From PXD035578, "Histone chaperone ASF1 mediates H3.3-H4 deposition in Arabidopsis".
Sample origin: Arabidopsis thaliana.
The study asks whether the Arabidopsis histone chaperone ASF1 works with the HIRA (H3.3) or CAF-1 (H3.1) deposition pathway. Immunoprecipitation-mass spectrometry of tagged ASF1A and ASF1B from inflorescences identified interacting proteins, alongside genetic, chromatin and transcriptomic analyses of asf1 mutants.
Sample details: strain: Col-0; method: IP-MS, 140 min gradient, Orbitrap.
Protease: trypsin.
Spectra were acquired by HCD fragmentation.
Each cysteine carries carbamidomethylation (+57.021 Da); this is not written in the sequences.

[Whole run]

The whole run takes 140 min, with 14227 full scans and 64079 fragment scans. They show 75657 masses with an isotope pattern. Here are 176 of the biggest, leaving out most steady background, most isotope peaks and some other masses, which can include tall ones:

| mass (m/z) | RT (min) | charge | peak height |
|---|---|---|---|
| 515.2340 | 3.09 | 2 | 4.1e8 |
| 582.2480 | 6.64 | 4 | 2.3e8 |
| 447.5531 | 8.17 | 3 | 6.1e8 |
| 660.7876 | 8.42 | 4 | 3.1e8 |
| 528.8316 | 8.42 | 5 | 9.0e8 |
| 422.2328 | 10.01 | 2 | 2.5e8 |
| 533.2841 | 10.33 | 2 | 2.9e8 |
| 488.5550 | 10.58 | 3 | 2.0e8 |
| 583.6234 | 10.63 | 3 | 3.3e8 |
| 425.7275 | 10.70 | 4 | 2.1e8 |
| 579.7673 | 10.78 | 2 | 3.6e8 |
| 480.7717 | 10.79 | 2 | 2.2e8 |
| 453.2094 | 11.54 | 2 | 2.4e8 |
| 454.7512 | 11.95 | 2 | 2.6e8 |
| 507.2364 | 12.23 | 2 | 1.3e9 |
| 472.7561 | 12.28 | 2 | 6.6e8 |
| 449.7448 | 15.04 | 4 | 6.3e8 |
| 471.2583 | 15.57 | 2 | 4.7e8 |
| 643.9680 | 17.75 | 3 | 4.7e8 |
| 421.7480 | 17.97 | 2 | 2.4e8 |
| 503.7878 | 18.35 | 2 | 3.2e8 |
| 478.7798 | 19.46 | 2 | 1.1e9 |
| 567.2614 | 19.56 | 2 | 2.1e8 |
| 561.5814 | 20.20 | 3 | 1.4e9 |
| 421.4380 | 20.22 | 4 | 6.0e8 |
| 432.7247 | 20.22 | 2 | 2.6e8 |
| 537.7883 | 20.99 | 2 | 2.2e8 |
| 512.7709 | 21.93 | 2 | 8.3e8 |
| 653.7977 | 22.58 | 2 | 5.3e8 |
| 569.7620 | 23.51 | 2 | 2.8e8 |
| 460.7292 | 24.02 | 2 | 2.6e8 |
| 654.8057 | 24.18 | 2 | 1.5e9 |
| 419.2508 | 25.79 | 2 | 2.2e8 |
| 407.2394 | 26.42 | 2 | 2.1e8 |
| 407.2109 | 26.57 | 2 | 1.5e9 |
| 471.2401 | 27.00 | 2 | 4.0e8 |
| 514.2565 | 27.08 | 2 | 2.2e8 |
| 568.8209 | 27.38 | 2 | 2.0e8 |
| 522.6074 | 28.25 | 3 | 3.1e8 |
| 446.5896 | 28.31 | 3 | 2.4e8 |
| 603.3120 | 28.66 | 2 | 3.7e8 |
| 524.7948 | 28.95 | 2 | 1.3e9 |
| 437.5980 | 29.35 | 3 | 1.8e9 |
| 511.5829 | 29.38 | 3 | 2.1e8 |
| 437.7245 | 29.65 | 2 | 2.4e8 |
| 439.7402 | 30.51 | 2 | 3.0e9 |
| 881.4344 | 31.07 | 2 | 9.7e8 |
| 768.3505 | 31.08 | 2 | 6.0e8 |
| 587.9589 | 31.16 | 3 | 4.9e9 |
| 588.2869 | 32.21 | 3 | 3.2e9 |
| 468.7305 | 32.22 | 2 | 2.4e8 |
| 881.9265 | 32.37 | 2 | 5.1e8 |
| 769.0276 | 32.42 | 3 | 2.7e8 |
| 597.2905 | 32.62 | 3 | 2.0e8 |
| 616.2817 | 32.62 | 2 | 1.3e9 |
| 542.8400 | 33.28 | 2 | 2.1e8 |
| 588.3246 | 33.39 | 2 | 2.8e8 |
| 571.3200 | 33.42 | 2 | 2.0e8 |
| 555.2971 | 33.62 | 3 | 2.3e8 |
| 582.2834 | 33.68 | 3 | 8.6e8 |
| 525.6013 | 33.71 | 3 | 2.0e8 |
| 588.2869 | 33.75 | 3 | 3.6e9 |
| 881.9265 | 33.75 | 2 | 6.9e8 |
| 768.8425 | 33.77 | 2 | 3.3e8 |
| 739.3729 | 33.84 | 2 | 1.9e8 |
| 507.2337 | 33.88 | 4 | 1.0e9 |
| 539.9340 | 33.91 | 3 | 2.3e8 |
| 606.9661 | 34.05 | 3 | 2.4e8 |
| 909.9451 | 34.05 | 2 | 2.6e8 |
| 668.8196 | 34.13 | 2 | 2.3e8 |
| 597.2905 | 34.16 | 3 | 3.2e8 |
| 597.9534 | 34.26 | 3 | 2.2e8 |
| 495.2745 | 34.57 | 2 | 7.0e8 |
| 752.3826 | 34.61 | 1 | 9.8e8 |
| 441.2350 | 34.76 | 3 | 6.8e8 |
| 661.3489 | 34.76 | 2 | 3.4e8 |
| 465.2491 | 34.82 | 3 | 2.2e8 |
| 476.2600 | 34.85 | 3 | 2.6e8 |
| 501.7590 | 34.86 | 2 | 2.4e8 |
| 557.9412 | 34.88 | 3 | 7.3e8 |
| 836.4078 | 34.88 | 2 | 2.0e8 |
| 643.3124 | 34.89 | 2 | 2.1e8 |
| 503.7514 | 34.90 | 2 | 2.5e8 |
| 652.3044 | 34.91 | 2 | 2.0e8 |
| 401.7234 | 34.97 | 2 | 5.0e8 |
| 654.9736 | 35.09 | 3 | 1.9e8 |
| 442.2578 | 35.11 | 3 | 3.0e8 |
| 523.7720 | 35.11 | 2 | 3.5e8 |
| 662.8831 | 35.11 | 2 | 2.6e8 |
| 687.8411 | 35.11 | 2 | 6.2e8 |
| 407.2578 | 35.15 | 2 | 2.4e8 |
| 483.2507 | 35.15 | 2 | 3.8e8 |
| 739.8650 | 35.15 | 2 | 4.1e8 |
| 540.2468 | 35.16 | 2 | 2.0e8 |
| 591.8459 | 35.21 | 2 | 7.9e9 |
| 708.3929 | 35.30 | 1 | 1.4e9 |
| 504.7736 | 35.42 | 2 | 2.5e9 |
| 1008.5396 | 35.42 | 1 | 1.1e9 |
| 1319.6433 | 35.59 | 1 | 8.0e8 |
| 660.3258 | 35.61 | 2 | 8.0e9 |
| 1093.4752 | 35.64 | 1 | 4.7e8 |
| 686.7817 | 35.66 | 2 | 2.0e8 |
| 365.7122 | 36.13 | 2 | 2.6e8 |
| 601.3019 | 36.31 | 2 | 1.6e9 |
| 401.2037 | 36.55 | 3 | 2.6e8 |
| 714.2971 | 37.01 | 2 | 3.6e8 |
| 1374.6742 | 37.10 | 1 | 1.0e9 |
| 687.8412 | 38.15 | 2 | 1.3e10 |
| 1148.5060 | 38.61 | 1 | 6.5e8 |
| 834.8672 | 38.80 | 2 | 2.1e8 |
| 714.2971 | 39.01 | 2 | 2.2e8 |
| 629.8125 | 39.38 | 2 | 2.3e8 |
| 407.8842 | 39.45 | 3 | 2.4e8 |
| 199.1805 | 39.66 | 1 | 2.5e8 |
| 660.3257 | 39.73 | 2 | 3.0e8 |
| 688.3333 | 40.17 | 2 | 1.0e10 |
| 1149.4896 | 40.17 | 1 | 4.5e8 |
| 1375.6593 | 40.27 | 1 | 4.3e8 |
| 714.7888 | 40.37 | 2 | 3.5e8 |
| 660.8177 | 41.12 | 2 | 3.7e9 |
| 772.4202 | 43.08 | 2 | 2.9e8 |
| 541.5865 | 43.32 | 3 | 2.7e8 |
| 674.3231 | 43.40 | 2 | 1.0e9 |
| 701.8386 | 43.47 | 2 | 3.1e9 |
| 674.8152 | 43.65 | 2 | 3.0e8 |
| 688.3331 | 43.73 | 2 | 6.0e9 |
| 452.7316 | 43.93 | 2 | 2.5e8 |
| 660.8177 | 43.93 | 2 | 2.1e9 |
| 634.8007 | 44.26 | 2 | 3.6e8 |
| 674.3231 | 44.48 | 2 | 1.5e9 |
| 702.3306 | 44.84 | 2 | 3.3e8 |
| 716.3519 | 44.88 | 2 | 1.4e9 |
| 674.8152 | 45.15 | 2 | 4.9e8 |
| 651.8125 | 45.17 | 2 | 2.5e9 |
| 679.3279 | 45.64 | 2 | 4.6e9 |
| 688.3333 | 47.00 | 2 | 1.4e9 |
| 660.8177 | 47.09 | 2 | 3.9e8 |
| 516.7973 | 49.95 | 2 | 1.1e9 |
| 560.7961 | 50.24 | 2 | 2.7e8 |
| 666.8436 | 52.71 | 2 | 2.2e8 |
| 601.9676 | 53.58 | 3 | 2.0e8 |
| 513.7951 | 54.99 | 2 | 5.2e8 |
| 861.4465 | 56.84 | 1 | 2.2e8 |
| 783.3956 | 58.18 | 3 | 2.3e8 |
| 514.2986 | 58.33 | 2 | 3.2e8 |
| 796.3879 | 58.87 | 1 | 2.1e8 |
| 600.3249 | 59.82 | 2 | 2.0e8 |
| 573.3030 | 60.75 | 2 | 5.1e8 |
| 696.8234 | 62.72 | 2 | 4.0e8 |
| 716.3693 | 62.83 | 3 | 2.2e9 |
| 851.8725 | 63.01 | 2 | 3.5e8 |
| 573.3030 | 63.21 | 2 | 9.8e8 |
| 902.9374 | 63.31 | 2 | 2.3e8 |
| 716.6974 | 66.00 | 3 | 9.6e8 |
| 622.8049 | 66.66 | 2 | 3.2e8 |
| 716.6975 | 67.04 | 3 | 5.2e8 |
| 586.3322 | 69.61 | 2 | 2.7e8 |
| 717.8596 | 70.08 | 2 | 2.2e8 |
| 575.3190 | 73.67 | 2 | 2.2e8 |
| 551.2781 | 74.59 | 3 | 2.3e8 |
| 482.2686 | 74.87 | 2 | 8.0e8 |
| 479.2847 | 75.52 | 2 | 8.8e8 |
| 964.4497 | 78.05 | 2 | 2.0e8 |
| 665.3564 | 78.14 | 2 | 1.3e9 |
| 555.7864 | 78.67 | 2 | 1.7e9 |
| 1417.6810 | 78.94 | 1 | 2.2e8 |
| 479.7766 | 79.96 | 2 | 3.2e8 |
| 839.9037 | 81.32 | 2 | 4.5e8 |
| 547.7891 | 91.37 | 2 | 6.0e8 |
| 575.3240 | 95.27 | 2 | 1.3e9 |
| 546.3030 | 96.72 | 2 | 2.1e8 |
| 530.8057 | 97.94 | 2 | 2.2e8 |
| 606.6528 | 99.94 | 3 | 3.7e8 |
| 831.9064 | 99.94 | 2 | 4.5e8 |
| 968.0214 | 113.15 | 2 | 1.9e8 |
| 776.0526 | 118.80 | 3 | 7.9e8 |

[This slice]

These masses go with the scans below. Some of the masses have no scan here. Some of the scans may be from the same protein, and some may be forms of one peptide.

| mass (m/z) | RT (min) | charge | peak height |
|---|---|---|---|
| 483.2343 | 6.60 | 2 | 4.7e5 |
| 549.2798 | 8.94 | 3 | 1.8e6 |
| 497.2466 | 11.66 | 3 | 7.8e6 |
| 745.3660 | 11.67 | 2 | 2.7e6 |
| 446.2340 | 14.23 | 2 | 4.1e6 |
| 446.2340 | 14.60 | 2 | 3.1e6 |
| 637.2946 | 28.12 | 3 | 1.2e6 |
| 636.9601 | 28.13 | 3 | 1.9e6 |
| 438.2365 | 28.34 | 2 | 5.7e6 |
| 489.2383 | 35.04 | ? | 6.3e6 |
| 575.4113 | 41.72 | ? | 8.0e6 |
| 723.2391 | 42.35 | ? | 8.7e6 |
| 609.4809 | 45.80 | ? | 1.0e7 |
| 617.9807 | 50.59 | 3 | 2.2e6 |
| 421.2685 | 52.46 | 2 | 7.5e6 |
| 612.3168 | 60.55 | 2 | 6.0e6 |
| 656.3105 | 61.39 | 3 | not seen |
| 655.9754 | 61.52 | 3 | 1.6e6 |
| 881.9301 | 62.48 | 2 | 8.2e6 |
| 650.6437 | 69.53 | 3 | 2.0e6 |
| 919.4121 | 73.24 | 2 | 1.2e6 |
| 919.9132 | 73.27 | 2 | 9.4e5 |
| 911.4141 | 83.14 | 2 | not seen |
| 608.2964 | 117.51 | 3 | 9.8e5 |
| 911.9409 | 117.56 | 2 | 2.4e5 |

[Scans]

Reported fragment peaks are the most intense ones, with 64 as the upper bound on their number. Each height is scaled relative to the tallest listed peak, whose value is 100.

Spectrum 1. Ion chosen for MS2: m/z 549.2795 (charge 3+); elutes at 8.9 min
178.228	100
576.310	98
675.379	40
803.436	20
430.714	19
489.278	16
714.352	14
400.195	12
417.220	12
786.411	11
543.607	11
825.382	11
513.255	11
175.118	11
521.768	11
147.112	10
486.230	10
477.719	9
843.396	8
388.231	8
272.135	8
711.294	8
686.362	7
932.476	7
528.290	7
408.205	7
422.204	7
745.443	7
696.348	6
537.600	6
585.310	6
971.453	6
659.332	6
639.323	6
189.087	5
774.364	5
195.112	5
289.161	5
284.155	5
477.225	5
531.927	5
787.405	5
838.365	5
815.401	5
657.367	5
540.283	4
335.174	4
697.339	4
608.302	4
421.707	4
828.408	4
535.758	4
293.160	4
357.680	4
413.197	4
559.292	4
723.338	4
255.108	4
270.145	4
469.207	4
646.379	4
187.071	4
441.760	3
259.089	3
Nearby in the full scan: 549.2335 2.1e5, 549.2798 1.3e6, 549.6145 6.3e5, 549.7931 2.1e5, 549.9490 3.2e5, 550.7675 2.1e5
Ranking: {"RENKGEEQVSTVNR": "99%"}
Fragment ions: y5 576.310, y6 675.379, y7 803.436, y4 489.278, b6 714.352, b3 400.195, y7-NH3 786.411, prec-NH3^3 543.607, b7-H2O 825.382, y1 175.118, b8^2 486.230, b8-NH3^2 477.719, b7 843.396, y3 388.231, y2-NH3 272.135, a6 686.362, y8 932.476, b4 528.290, b7^2 422.204, b6-H2O 696.348, b5 585.310, b8 971.453, int(ST) 189.087, y2 289.161, b5-H2O^2 284.155, b8-H2O^2 477.225, a7 815.401, y6-H2O 657.367, b5^2 293.160, b6^2 357.680, b7-H2O^2 413.197, int(GE) 187.071

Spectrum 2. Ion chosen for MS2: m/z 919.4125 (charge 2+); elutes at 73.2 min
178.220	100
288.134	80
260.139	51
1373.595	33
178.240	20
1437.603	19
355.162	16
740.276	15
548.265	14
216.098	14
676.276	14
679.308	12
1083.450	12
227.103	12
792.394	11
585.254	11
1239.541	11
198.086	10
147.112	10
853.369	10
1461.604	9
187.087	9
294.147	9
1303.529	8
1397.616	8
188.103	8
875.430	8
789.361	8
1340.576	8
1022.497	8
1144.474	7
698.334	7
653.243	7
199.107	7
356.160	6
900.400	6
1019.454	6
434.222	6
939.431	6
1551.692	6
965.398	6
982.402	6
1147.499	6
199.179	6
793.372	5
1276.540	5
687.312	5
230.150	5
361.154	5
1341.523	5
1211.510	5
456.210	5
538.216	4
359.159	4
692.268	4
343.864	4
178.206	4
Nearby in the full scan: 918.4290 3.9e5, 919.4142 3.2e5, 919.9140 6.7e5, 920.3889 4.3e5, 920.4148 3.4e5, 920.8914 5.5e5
Ranking: {"TWLPEQTEISDEDM[+15.9949]K": "99%"}
Fragment ions: b2 288.134, a2 260.139, y12 1437.603, int(PEQ) 355.162, y6 740.276, y6-CH4SO 676.276, y9 1083.450, int(PEQTE) 585.254, y1 147.112, y2 294.147, y7-CH4SO 789.361, int(PEQTEI) 698.334, y5 653.243, y9-CH4SO 1019.454, y8 982.402, y2-CH4SO 230.150, y10 1211.510, int(PEQT) 456.210, y4 538.216, int(EQT) 359.159

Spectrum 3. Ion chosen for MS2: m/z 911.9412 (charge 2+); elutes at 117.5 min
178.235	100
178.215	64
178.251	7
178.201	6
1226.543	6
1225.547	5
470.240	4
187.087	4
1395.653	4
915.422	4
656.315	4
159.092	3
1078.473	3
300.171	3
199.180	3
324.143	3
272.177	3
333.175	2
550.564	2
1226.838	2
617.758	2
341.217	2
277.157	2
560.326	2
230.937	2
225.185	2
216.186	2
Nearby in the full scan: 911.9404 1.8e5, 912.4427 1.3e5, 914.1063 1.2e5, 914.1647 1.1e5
Ranking: {"LWQGIFYCVWHADK": "90%"}
Fragment ions: y9+i 1226.543, y9 1225.547, y4 470.240, y11 1395.653, y7 915.422, y5 656.315, immonium W 159.092, y8 1078.473, b2 300.171, a2 272.177, y3 333.175

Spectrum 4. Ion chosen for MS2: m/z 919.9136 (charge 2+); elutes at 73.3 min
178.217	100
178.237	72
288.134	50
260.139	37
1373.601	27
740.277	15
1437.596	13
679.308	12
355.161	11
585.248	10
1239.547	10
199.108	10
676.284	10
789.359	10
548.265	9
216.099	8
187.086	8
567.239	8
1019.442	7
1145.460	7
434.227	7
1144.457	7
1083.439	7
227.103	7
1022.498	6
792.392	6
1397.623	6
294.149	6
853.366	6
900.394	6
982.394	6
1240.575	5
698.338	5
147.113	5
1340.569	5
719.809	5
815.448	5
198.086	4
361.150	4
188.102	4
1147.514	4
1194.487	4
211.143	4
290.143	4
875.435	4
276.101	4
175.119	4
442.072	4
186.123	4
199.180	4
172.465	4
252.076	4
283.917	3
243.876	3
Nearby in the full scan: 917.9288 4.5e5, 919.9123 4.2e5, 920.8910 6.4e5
Ranking: {"TWLPEQTEISDEDM[+15.9949]K via the M+1 peak": "99%"}
Fragment ions: b2 288.134, a2 260.139, y12-CH4SO 1373.601, y6 740.277, y12 1437.596, int(PEQ) 355.161, int(PEQTE) 585.248, y7-CH4SO 789.359, y9 1083.439, y2 294.149, y7 853.366, y8 982.394, int(PEQTEI) 698.338, y1 147.113, y11 1340.569, y10-CH4SO 1147.514, y10-NH3 1194.487

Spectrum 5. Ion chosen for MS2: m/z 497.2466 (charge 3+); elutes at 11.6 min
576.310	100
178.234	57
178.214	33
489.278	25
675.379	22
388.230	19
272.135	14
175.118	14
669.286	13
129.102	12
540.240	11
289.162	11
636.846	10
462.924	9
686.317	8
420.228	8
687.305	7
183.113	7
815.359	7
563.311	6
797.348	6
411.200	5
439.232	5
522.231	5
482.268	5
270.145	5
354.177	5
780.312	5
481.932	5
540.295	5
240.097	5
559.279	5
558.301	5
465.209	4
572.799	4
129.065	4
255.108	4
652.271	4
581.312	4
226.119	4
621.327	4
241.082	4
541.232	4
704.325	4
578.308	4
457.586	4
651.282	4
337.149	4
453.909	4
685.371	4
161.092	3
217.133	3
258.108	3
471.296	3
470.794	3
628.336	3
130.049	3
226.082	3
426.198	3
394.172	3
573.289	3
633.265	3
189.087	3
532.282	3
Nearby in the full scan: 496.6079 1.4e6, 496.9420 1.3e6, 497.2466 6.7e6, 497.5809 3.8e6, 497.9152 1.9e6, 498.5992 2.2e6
Compared with scan 1, this peptide measures about 156.10 Da lighter. Shared peaks include that scan's y1, y2, y3, y4, y5 and y6. Moved by the same mass: scan 1's b8 to 815.359 (b7 here).
Ranking: {"ENKGEEQVSTVNR": "99%"}
Fragment ions: y5 576.310, y4 489.278, y6 675.379, y3 388.230, y2-NH3 272.135, y1 175.118, b6-H2O 669.286, b5-H2O 540.240, y2 289.162, b7 815.359, b7-H2O 797.348, b4-H2O 411.200, b3-H2O 354.177, int(EQ-H2O) 240.097, y5-NH3 559.279, y5-H2O 558.301, int(ST-CO) 161.092, int(EQ) 258.108, b2-H2O 226.082, int(ST) 189.087

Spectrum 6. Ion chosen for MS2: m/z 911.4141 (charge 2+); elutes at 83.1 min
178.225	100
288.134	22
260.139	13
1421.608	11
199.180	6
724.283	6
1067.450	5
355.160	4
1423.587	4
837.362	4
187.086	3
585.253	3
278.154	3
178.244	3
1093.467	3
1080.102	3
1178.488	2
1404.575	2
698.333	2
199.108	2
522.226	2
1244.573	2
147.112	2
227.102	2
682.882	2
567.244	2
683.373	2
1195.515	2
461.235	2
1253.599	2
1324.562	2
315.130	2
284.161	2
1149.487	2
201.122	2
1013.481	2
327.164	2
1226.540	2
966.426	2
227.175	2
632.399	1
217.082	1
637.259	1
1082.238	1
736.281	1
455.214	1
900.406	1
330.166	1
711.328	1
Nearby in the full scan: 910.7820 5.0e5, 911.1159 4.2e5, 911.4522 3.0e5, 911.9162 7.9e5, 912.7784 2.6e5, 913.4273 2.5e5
Against scan 2, this peptide measures about 16.00 Da lighter. Shared peaks include scan 2's b2 and y1. Moved by the same mass: that scan's y2 to 278.154, y4 to 522.226, y5 to 637.259, y6 to 724.283, y8 to 966.426.
Ranking: {"TWLPEQTEISDEDMK": "99%"}
Fragment ions: b2 288.134, a2 260.139, y12 1421.608, y6 724.283, y9 1067.450, int(PEQ) 355.160, y7 837.362, int(PEQTE) 585.253, y2 278.154, y10-NH3 1178.488, y12-NH3 1404.575, int(PEQTEI) 698.333, y4 522.226, y1 147.112, y10 1195.515, y11 1324.562, y8 966.426, y5 637.259, int(EIS) 330.166

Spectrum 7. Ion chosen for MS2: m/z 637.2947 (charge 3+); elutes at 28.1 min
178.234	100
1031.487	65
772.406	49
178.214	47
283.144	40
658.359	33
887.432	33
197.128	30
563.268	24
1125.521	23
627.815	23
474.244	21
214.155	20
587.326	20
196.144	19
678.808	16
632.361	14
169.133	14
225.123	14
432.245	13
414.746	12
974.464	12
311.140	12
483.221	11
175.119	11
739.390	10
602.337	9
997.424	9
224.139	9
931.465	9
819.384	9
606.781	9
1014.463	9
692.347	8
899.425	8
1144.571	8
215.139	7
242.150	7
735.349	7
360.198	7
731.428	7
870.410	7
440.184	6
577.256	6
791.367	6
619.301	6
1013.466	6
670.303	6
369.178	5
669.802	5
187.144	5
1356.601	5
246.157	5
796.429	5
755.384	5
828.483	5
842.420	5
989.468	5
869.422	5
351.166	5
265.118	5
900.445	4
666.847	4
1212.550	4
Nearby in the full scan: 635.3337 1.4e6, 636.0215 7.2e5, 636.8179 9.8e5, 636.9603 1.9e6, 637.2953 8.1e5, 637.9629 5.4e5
Ranking: {"FYELGSSPECHQGNRK via the M+1 peak": "99%"}
Fragment ions: a2 283.144, y9^2 563.268, y9 1125.521, y12^2 678.808, b2 311.140, y6 739.390, y5 602.337, y10^2 606.781, y7 899.425, y13^2 735.349, b3 440.184, y14-NH3^2 791.367, y12-NH3^2 670.303, y12-H2O^2 669.802, y12 1356.601, y10 1212.550

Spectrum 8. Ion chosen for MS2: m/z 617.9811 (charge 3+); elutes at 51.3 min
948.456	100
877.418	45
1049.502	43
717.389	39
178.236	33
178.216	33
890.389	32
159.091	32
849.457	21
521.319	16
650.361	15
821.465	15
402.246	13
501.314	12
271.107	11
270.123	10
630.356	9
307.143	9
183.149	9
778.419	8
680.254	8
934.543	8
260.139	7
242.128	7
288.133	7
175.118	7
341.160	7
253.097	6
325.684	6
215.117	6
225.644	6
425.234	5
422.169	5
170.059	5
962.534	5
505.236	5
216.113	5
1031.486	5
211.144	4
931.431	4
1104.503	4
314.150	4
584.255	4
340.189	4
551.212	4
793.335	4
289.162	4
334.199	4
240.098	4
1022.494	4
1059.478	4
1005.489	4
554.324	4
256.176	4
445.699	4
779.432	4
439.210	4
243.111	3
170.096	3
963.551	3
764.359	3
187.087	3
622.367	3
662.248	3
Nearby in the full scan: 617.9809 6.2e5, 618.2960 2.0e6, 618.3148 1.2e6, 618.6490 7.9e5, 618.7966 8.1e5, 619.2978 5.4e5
Ranking: {"RVPPAEQALPIEEDCK": "99%"}
Fragment ions: y7 890.389, b8 849.457, b5 521.319, b6 650.361, a8 821.465, y2 307.143, b7 778.419, y5 680.254, a9 934.543, b6^2 325.684, b4^2 225.644, b8^2 425.234, y3 422.169, b9 962.534, int(PIEED) 584.255, int(PIE) 340.189, y4 551.212, y6 793.335, b2 256.176, y7^2 445.699, a6 622.367, y5-H2O 662.248

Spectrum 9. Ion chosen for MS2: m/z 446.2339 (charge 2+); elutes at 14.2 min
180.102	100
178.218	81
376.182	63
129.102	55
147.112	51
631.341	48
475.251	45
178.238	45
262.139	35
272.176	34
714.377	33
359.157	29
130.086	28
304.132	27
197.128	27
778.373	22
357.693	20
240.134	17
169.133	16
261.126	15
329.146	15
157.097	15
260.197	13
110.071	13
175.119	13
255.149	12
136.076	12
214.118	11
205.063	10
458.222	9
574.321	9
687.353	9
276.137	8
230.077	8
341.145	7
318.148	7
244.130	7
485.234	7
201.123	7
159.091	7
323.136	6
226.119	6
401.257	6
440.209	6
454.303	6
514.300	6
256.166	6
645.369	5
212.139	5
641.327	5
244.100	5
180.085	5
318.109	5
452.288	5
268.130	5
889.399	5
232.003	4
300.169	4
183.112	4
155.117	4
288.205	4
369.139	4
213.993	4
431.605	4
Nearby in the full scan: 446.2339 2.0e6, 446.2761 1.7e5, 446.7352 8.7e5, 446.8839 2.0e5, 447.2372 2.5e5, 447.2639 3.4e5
Ranking: {"IM[+15.9949]GVVNDK": "99%"}
Fragment ions: y3 376.182, y1-H2O 129.102, y1 147.112, y6 631.341, y4 475.251, y2 262.139, y7-CH4SO 714.377, y3-NH3 359.157, y1-NH3 130.086, int(M[+15.9949]GV) 304.132, b2-CH4SO 197.128, y7 778.373, b2 261.126, int(VND) 329.146, y4-NH3 458.222, y5 574.321, b3 318.148, y2-H2O 244.130, int(GVV) 256.166, b5-CH4SO 452.288

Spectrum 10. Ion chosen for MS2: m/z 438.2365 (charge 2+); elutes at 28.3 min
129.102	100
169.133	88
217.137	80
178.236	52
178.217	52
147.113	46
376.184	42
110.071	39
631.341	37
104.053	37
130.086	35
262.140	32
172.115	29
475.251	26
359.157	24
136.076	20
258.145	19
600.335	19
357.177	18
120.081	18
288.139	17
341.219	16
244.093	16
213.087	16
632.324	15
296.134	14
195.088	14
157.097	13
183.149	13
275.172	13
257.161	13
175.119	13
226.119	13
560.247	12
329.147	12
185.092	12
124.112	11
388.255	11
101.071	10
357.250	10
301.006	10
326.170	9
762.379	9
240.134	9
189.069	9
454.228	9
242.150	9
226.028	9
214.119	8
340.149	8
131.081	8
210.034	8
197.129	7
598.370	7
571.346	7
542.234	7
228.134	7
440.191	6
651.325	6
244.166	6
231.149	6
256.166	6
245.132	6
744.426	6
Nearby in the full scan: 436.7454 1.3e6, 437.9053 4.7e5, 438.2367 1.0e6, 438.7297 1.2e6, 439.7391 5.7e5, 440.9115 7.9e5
Against scan 9, this peptide measures about 15.99 Da lighter. Shared peaks include that scan's y1, y2, y3, y4 and y6. Moved by the same mass: that scan's b2 to 245.132, y7 to 762.379.
Ranking: {"IMGVVNDK": "99%"}
Fragment ions: y1-H2O 129.102, a2 217.137, y1 147.113, y3 376.184, y6 631.341, immonium M 104.053, y1-NH3 130.086, y2 262.140, y4 475.251, y3-NH3 359.157, int(MGV) 288.139, int(VND) 329.147, y7 762.379, int(GVV) 256.166, b2 245.132

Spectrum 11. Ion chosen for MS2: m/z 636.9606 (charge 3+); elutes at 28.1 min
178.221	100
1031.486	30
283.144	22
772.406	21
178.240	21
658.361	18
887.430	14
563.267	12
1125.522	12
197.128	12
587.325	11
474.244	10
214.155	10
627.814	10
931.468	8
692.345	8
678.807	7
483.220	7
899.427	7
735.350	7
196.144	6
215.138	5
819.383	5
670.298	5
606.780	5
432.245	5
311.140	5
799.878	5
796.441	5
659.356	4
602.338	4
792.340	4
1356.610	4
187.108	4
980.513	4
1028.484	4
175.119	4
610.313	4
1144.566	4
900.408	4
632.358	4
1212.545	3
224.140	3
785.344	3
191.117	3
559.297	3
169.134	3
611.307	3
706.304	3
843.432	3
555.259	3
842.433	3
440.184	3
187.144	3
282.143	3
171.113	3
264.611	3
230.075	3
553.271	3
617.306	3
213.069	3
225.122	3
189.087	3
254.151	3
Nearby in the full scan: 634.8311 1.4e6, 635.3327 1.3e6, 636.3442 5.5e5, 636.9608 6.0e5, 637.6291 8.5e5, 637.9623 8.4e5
Ranking: {"FYELGSSPECHQGNRK": "99%"}
Fragment ions: a2 283.144, y9^2 563.267, y9 1125.522, y12^2 678.807, y7 899.427, y13^2 735.350, y12-NH3^2 670.298, y10^2 606.780, b2 311.140, y14^2 799.878, y5 602.338, y12 1356.610, y8 1028.484, y10 1212.545, b3 440.184, b4 553.271

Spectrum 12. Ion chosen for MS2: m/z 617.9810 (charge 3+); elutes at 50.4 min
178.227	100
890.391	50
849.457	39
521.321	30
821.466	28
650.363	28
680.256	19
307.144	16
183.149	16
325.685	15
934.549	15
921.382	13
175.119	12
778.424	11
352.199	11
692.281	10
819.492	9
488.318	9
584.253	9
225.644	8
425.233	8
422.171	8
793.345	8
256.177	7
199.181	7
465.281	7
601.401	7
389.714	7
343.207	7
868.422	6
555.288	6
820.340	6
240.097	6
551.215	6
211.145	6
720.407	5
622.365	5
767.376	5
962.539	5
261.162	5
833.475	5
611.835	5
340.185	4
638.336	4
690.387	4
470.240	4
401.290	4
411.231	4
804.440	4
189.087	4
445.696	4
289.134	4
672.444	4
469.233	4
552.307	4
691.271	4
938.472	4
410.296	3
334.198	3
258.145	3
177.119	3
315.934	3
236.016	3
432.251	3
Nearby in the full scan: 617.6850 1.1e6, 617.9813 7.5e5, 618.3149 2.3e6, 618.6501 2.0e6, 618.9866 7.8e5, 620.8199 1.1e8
Same precursor as scan 8. Recurring here: scan 8's b9, y2, y3, y4, y5, y6, y7 and y7^2.
Ranking: {"RVPPAEQALPIEEDCK": "99%"}
Fragment ions: y7 890.391, b8 849.457, b5 521.321, a8 821.466, b6 650.363, y5 680.256, y2 307.144, int(LP-CO) 183.149, b6^2 325.685, a9 934.549, b7 778.424, int(PIEED) 584.253, b4^2 225.644, b8^2 425.233, y3 422.171, y6 793.345, b2 256.177, b7^2 389.714, y4 551.215, int(LP) 211.145, a6 622.365, b9 962.539, b5^2 261.162, int(PIE) 340.185, y7^2 445.696, y2-H2O 289.134, int(PIEE) 469.233, b3^2 177.119

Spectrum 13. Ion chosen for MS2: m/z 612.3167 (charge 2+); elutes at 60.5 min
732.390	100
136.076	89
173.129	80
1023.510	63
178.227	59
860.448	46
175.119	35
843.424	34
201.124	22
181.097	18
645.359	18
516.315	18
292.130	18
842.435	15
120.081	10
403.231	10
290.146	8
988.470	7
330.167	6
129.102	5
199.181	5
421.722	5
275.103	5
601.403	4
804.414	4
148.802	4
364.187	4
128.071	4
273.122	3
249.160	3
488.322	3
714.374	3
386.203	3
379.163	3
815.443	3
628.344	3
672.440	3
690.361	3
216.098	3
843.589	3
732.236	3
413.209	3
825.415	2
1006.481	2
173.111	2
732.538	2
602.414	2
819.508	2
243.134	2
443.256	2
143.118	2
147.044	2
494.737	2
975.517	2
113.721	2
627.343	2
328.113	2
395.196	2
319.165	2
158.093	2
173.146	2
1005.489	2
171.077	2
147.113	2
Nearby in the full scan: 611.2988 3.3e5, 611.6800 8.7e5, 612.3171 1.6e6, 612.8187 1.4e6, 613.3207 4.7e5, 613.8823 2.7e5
Ranking: {"SLYQSELIDR": "99%"}
Fragment ions: y6 732.390, immonium Y 136.076, a2 173.129, y8 1023.510, y7 860.448, y1 175.119, y7-NH3 843.424, b2 201.124, y5 645.359, y4 516.315, int(YQ) 292.130, y7-H2O 842.435, y3 403.231, y2 290.146, int(SEL) 330.167, y7-H2O^2 421.722, b3 364.187, y2-NH3 273.122, y6-H2O 714.374, y3-NH3 386.203, int(YQS) 379.163, int(QS) 216.098, y8-NH3 1006.481, int(EL) 243.134, y5-H2O 627.343, y1-NH3 158.093

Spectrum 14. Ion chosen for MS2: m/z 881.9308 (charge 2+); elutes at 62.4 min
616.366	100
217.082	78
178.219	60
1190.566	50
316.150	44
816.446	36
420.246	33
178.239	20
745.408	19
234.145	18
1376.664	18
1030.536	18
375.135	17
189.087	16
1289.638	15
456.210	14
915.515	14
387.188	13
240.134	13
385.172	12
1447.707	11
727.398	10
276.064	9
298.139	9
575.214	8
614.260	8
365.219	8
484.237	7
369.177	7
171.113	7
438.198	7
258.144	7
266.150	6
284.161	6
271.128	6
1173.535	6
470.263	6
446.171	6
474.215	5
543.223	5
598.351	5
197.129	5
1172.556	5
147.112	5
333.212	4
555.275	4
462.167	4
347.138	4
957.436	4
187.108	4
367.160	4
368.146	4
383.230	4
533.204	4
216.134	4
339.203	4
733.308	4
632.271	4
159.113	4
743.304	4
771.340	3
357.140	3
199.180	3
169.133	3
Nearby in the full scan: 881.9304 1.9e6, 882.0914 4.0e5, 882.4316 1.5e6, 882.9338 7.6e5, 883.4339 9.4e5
Ranking: {"SEVASVCDVAEPVSVSK": "99%"}
Fragment ions: y6 616.366, b2 217.082, y11 1190.566, b3 316.150, y8 816.446, y4 420.246, y7 745.408, y2 234.145, y13 1376.664, y10 1030.536, int(VCD) 375.135, a2 189.087, y12 1289.638, b5-H2O 456.210, y9 915.515, b4 387.188, int(VAS-H2O) 240.134, y14 1447.707, y7-H2O 727.398, int(CD) 276.064, b3-H2O 298.139, b4-H2O 369.177, int(VA) 171.113, int(VAS) 258.144, int(PVS-H2O) 266.150, int(PVS) 284.161, y11-NH3 1173.535, int(PVSVS) 470.263, int(CDVA) 446.171, b5 474.215, y6-H2O 598.351, int(PV) 197.129, y11-H2O 1172.556, y1 147.112, y3 333.212, b6-H2O 555.275, int(SVCD) 462.167, int(SVC) 347.138, int(SV) 187.108, int(PVSV) 383.230, y2-H2O 216.134, b7 733.308, int(SV-CO) 159.113, int(PV-CO) 169.133

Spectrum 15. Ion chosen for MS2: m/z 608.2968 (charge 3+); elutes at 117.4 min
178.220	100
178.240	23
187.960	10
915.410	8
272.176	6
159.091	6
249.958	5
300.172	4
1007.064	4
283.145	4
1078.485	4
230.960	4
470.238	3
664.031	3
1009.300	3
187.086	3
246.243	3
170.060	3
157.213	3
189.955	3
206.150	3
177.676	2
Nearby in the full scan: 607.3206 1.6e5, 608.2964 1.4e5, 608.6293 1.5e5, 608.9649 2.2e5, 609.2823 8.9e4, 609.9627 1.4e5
The same neutral mass as scan 3, at another charge and at about the same time. Shared peaks include scan 3's b2, y4, y7 and y8.
Ranking: {"LWQGIFYCVWHADK": "90%"}
Fragment ions: y7 915.410, a2 272.176, immonium W 159.091, b2 300.172, y8 1078.485, y4 470.238

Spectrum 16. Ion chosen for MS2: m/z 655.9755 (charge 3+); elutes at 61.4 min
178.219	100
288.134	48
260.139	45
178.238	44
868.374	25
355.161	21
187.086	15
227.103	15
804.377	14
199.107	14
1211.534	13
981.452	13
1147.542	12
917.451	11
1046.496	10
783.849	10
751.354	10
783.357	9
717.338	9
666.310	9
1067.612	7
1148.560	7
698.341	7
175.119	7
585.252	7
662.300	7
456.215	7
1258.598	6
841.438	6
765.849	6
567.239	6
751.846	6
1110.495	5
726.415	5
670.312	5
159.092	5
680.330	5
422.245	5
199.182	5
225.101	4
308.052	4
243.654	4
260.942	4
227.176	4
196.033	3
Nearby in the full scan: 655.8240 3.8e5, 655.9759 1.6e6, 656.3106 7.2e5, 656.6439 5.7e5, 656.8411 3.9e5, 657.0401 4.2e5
Compared with scan 2, the neutral mass is about 128.09 Da heavier. Recurring here: scan 2's b2. Moved by the same mass: that scan's y2 to 422.245 (y3 here), y4 to 666.310 (y5 here), y6 to 868.374 (y7 here), y8 to 1110.495 (y9 here), y9 to 1211.534 (y10 here).
Ranking: {"TWLPEQTEISDEDM[+15.9949]KK": "99%"}
Fragment ions: b2 288.134, a2 260.139, y7 868.374, int(PEQ) 355.161, y7-CH4SO 804.377, y10 1211.534, y8 981.452, y10-CH4SO 1147.542, y8-CH4SO 917.451, y9-CH4SO 1046.496, y13-CH4SO^2 751.354, y13^2 783.357, y6-CH4SO 717.338, y5 666.310, int(PEQTEI) 698.341, int(PEQTE) 585.252, y9 1110.495, y11^2 670.312, immonium W 159.092, y3 422.245

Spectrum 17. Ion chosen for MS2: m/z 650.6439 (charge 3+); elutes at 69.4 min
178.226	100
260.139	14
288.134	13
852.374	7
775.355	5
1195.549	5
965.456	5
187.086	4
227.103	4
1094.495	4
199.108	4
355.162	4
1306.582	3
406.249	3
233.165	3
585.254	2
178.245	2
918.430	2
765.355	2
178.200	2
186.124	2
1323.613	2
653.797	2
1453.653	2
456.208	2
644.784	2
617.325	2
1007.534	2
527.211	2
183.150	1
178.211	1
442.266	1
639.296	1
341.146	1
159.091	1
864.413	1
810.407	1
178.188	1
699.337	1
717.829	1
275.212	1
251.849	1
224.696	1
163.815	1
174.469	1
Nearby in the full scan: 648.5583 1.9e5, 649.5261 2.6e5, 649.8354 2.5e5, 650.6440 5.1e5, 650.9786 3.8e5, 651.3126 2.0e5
Against scan 16, the neutral mass is about 15.99 Da lighter. The peaks in common include scan 16's b2. Moved by the same mass: that scan's y3 to 406.249, y7 to 852.374, y8 to 965.456, y9 to 1094.495, y10 to 1195.549.
Ranking: {"TWLPEQTEISDEDMKK": "99%"}
Fragment ions: a2 260.139, b2 288.134, y7 852.374, y13^2 775.355, y10 1195.549, y8 965.456, y9 1094.495, int(PEQ) 355.162, y11-NH3 1306.582, y3 406.249, int(PEQTE) 585.254, y6 765.355, y11 1323.613, y11-NH3^2 653.797, int(PEQT) 456.208, immonium W 159.091, y12-H2O^2 717.829, y2 275.212

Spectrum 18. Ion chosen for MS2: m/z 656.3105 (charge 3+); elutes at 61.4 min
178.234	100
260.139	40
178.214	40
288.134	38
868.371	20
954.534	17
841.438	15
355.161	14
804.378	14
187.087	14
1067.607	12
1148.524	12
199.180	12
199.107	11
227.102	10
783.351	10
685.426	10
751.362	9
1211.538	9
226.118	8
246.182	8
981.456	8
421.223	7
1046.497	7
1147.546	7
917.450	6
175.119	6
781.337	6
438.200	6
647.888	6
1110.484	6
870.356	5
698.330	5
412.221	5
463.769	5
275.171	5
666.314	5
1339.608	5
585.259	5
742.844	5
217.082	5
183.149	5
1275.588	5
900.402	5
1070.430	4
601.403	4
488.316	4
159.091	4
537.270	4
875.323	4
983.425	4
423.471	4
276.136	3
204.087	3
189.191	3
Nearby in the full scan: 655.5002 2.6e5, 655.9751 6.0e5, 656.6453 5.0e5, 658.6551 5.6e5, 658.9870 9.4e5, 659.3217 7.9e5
Ranking: {"TWLPEQTEISDEDM[+15.9949]KK via the M+1 peak": "99%"}
Fragment ions: a2 260.139, b2 288.134, y7 868.371, int(PEQ) 355.161, y7-CH4SO 804.378, y13^2 783.351, y10 1211.538, y8 981.456, y9-CH4SO 1046.497, y10-CH4SO 1147.546, y6 781.337, y9 1110.484, int(PEQTEI) 698.330, y5 666.314, y11 1339.608, immonium W 159.091, y4 537.270

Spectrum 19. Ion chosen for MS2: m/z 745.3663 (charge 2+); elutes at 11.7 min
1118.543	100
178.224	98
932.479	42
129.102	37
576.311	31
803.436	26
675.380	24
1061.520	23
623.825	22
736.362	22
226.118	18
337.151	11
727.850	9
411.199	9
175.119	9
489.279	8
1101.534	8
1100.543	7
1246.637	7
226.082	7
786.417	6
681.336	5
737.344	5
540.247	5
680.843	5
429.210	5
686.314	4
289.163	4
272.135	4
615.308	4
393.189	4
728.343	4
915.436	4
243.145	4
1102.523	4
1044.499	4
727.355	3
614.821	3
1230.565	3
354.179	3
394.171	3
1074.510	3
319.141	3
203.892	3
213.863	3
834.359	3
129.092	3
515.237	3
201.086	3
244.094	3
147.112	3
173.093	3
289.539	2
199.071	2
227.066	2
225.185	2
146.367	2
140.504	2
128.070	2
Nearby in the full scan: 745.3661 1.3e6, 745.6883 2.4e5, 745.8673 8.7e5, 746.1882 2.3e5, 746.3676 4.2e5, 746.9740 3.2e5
The same neutral mass as scan 5, at another charge and at about the same time. Shared peaks include that scan's y1, y2, y4, y5 and y6.
Ranking: {"ENKGEEQVSTVNR": "99%"}
Fragment ions: y10 1118.543, y8 932.479, y5 576.311, y7 803.436, y6 675.380, y9 1061.520, y11^2 623.825, prec-H2O^2 736.362, b4-H2O 411.199, y1 175.119, y4 489.279, y10-H2O 1100.543, y11 1246.637, b2-H2O 226.082, y7-NH3 786.417, b5-H2O 540.247, y12^2 680.843, b4 429.210, y2 289.163, y2-NH3 272.135, y11-NH3^2 615.308, int(NK) 243.145, y9-NH3 1044.499, y11-H2O^2 614.821, b3-H2O 354.179, b2 244.094, b2-NH3 227.066

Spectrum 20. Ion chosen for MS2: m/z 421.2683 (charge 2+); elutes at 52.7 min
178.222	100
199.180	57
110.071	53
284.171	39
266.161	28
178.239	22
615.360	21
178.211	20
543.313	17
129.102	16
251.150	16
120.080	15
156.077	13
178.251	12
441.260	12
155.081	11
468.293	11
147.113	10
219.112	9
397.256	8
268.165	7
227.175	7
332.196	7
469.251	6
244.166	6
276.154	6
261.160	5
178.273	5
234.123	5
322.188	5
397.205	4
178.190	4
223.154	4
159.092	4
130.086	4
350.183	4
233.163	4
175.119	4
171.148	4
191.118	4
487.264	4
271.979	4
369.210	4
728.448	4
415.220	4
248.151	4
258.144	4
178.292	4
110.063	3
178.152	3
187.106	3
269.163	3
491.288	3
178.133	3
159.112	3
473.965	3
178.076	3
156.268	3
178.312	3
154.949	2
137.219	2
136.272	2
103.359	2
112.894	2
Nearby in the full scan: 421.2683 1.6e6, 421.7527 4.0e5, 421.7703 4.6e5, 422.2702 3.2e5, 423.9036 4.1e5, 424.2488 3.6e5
Ranking: {"LIFALHK": "99%"}
Fragment ions: a2 199.180, immonium H 110.071, y2 284.171, y2-H2O 266.161, y5 615.360, y1-H2O 129.102, immonium F 120.080, y4 468.293, y1 147.113, y3 397.256, b2 227.175, int(IFA) 332.196, int(ALH) 322.188, y1-NH3 130.086, y6 728.448

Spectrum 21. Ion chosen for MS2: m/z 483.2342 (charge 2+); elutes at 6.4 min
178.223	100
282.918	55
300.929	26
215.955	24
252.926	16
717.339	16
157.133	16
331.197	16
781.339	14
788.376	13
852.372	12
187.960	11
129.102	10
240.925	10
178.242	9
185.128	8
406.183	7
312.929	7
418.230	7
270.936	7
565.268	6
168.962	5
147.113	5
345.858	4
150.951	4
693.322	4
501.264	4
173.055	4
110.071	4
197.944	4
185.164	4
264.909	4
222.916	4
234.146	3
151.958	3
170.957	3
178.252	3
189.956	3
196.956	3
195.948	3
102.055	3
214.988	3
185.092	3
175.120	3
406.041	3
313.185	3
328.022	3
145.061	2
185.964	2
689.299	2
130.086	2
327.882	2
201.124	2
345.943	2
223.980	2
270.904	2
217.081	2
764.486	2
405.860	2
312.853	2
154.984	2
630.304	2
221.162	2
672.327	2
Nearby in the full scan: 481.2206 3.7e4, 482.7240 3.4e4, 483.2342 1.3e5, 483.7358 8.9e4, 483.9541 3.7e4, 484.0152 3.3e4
Ranking: {"IASEM[+15.9949]SPSK": "99%"}
Fragment ions: y7-CH4SO 717.339, a2 157.133, y3 331.197, y7 781.339, y8-CH4SO 788.376, y8 852.372, y1-H2O 129.102, b2 185.128, y4 418.230, y5 565.268, y1 147.113, y5-CH4SO 501.264, y2 234.146, immonium E 102.055, y3-H2O 313.185, y1-NH3 130.086

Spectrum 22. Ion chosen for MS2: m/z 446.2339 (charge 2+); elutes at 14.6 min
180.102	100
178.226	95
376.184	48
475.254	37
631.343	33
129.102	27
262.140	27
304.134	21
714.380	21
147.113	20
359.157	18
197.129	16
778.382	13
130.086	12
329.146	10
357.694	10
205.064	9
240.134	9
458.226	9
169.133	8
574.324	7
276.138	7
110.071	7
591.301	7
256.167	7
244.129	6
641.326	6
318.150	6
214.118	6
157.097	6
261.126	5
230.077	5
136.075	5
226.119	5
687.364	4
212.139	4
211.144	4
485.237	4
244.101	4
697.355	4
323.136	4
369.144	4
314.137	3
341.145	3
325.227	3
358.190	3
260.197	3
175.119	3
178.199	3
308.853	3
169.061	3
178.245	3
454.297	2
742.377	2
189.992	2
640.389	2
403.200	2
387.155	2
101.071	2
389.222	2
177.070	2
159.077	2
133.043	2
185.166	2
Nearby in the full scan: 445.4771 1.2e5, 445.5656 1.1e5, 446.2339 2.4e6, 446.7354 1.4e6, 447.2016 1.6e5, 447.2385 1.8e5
Same precursor as scan 9 and at about the same time. The peaks in common include scan 9's b3, y1, y2, y3, y4, y5, y6 and y7.
Ranking: {"IM[+15.9949]GVVNDK": "99%"}
Fragment ions: y3 376.184, y4 475.254, y6 631.343, y1-H2O 129.102, y2 262.140, int(M[+15.9949]GV) 304.134, y7-CH4SO 714.380, y1 147.113, y3-NH3 359.157, b2-CH4SO 197.129, y7 778.382, y1-NH3 130.086, int(VND) 329.146, y4-NH3 458.226, y5 574.324, int(GVV) 256.167, y2-H2O 244.129, b3 318.150, b2 261.126, int(M[+15.9949]GVV) 403.200

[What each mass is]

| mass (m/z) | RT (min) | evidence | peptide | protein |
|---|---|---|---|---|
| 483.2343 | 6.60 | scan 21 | IASEM[+15.9949]SPSK | AT5g20600/F7C8_190 (Q8RY12) |
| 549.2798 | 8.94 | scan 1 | RENKGEEQVSTVNR | AT5g20600/F7C8_190 (Q8RY12) |
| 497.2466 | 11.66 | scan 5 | ENKGEEQVSTVNR | AT5g20600/F7C8_190 (Q8RY12) |
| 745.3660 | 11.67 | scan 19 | ENKGEEQVSTVNR | AT5g20600/F7C8_190 (Q8RY12) |
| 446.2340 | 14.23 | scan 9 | IM[+15.9949]GVVNDK | AT5g20600/F7C8_190 (Q8RY12) |
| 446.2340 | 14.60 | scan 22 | IM[+15.9949]GVVNDK | AT5g20600/F7C8_190 (Q8RY12) |
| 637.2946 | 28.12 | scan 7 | FYELGSSPECHQGNRK via the M+1 peak | AT5g20600/F7C8_190 (Q8RY12) |
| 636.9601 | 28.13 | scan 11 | FYELGSSPECHQGNRK | AT5g20600/F7C8_190 (Q8RY12) |
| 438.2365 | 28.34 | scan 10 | IMGVVNDK | AT5g20600/F7C8_190 (Q8RY12) |
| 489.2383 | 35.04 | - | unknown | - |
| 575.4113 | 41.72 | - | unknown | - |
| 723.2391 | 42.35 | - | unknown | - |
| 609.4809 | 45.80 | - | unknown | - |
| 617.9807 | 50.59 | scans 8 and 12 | RVPPAEQALPIEEDCK | AT5g20600/F7C8_190 (Q8RY12) |
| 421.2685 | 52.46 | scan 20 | LIFALHK | AT5g20600/F7C8_190 (Q8RY12) |
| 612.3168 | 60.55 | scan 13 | SLYQSELIDR | AT5g20600/F7C8_190 (Q8RY12) |
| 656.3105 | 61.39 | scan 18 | TWLPEQTEISDEDM[+15.9949]KK via the M+1 peak | AT5g20600/F7C8_190 (Q8RY12) |
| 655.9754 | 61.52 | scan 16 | TWLPEQTEISDEDM[+15.9949]KK | AT5g20600/F7C8_190 (Q8RY12) |
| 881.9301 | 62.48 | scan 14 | SEVASVCDVAEPVSVSK | AT5g20600/F7C8_190 (Q8RY12) |
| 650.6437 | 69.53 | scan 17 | TWLPEQTEISDEDMKK | AT5g20600/F7C8_190 (Q8RY12) |
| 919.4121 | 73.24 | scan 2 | TWLPEQTEISDEDM[+15.9949]K | AT5g20600/F7C8_190 (Q8RY12) |
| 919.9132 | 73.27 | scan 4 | TWLPEQTEISDEDM[+15.9949]K via the M+1 peak | AT5g20600/F7C8_190 (Q8RY12) |
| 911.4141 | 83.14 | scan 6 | TWLPEQTEISDEDMK | AT5g20600/F7C8_190 (Q8RY12) |
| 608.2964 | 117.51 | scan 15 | LWQGIFYCVWHADK | AT5g20600/F7C8_190 (Q8RY12) |
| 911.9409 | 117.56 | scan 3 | LWQGIFYCVWHADK | AT5g20600/F7C8_190 (Q8RY12) |

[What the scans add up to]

- Scans 1, 2, 3, 4, 5, 6, 7, 8, 9, 10, 11, 12, 13, 14, 15, 16, 17, 18, 19, 20, 21 and 22: 12 peptides of AT5g20600/F7C8_190 (At5g20600, Q8RY12). These scans cover residues 6-21, 45-84, 204-211, 265-287, 393-418 and 425-438 of its 532 residues.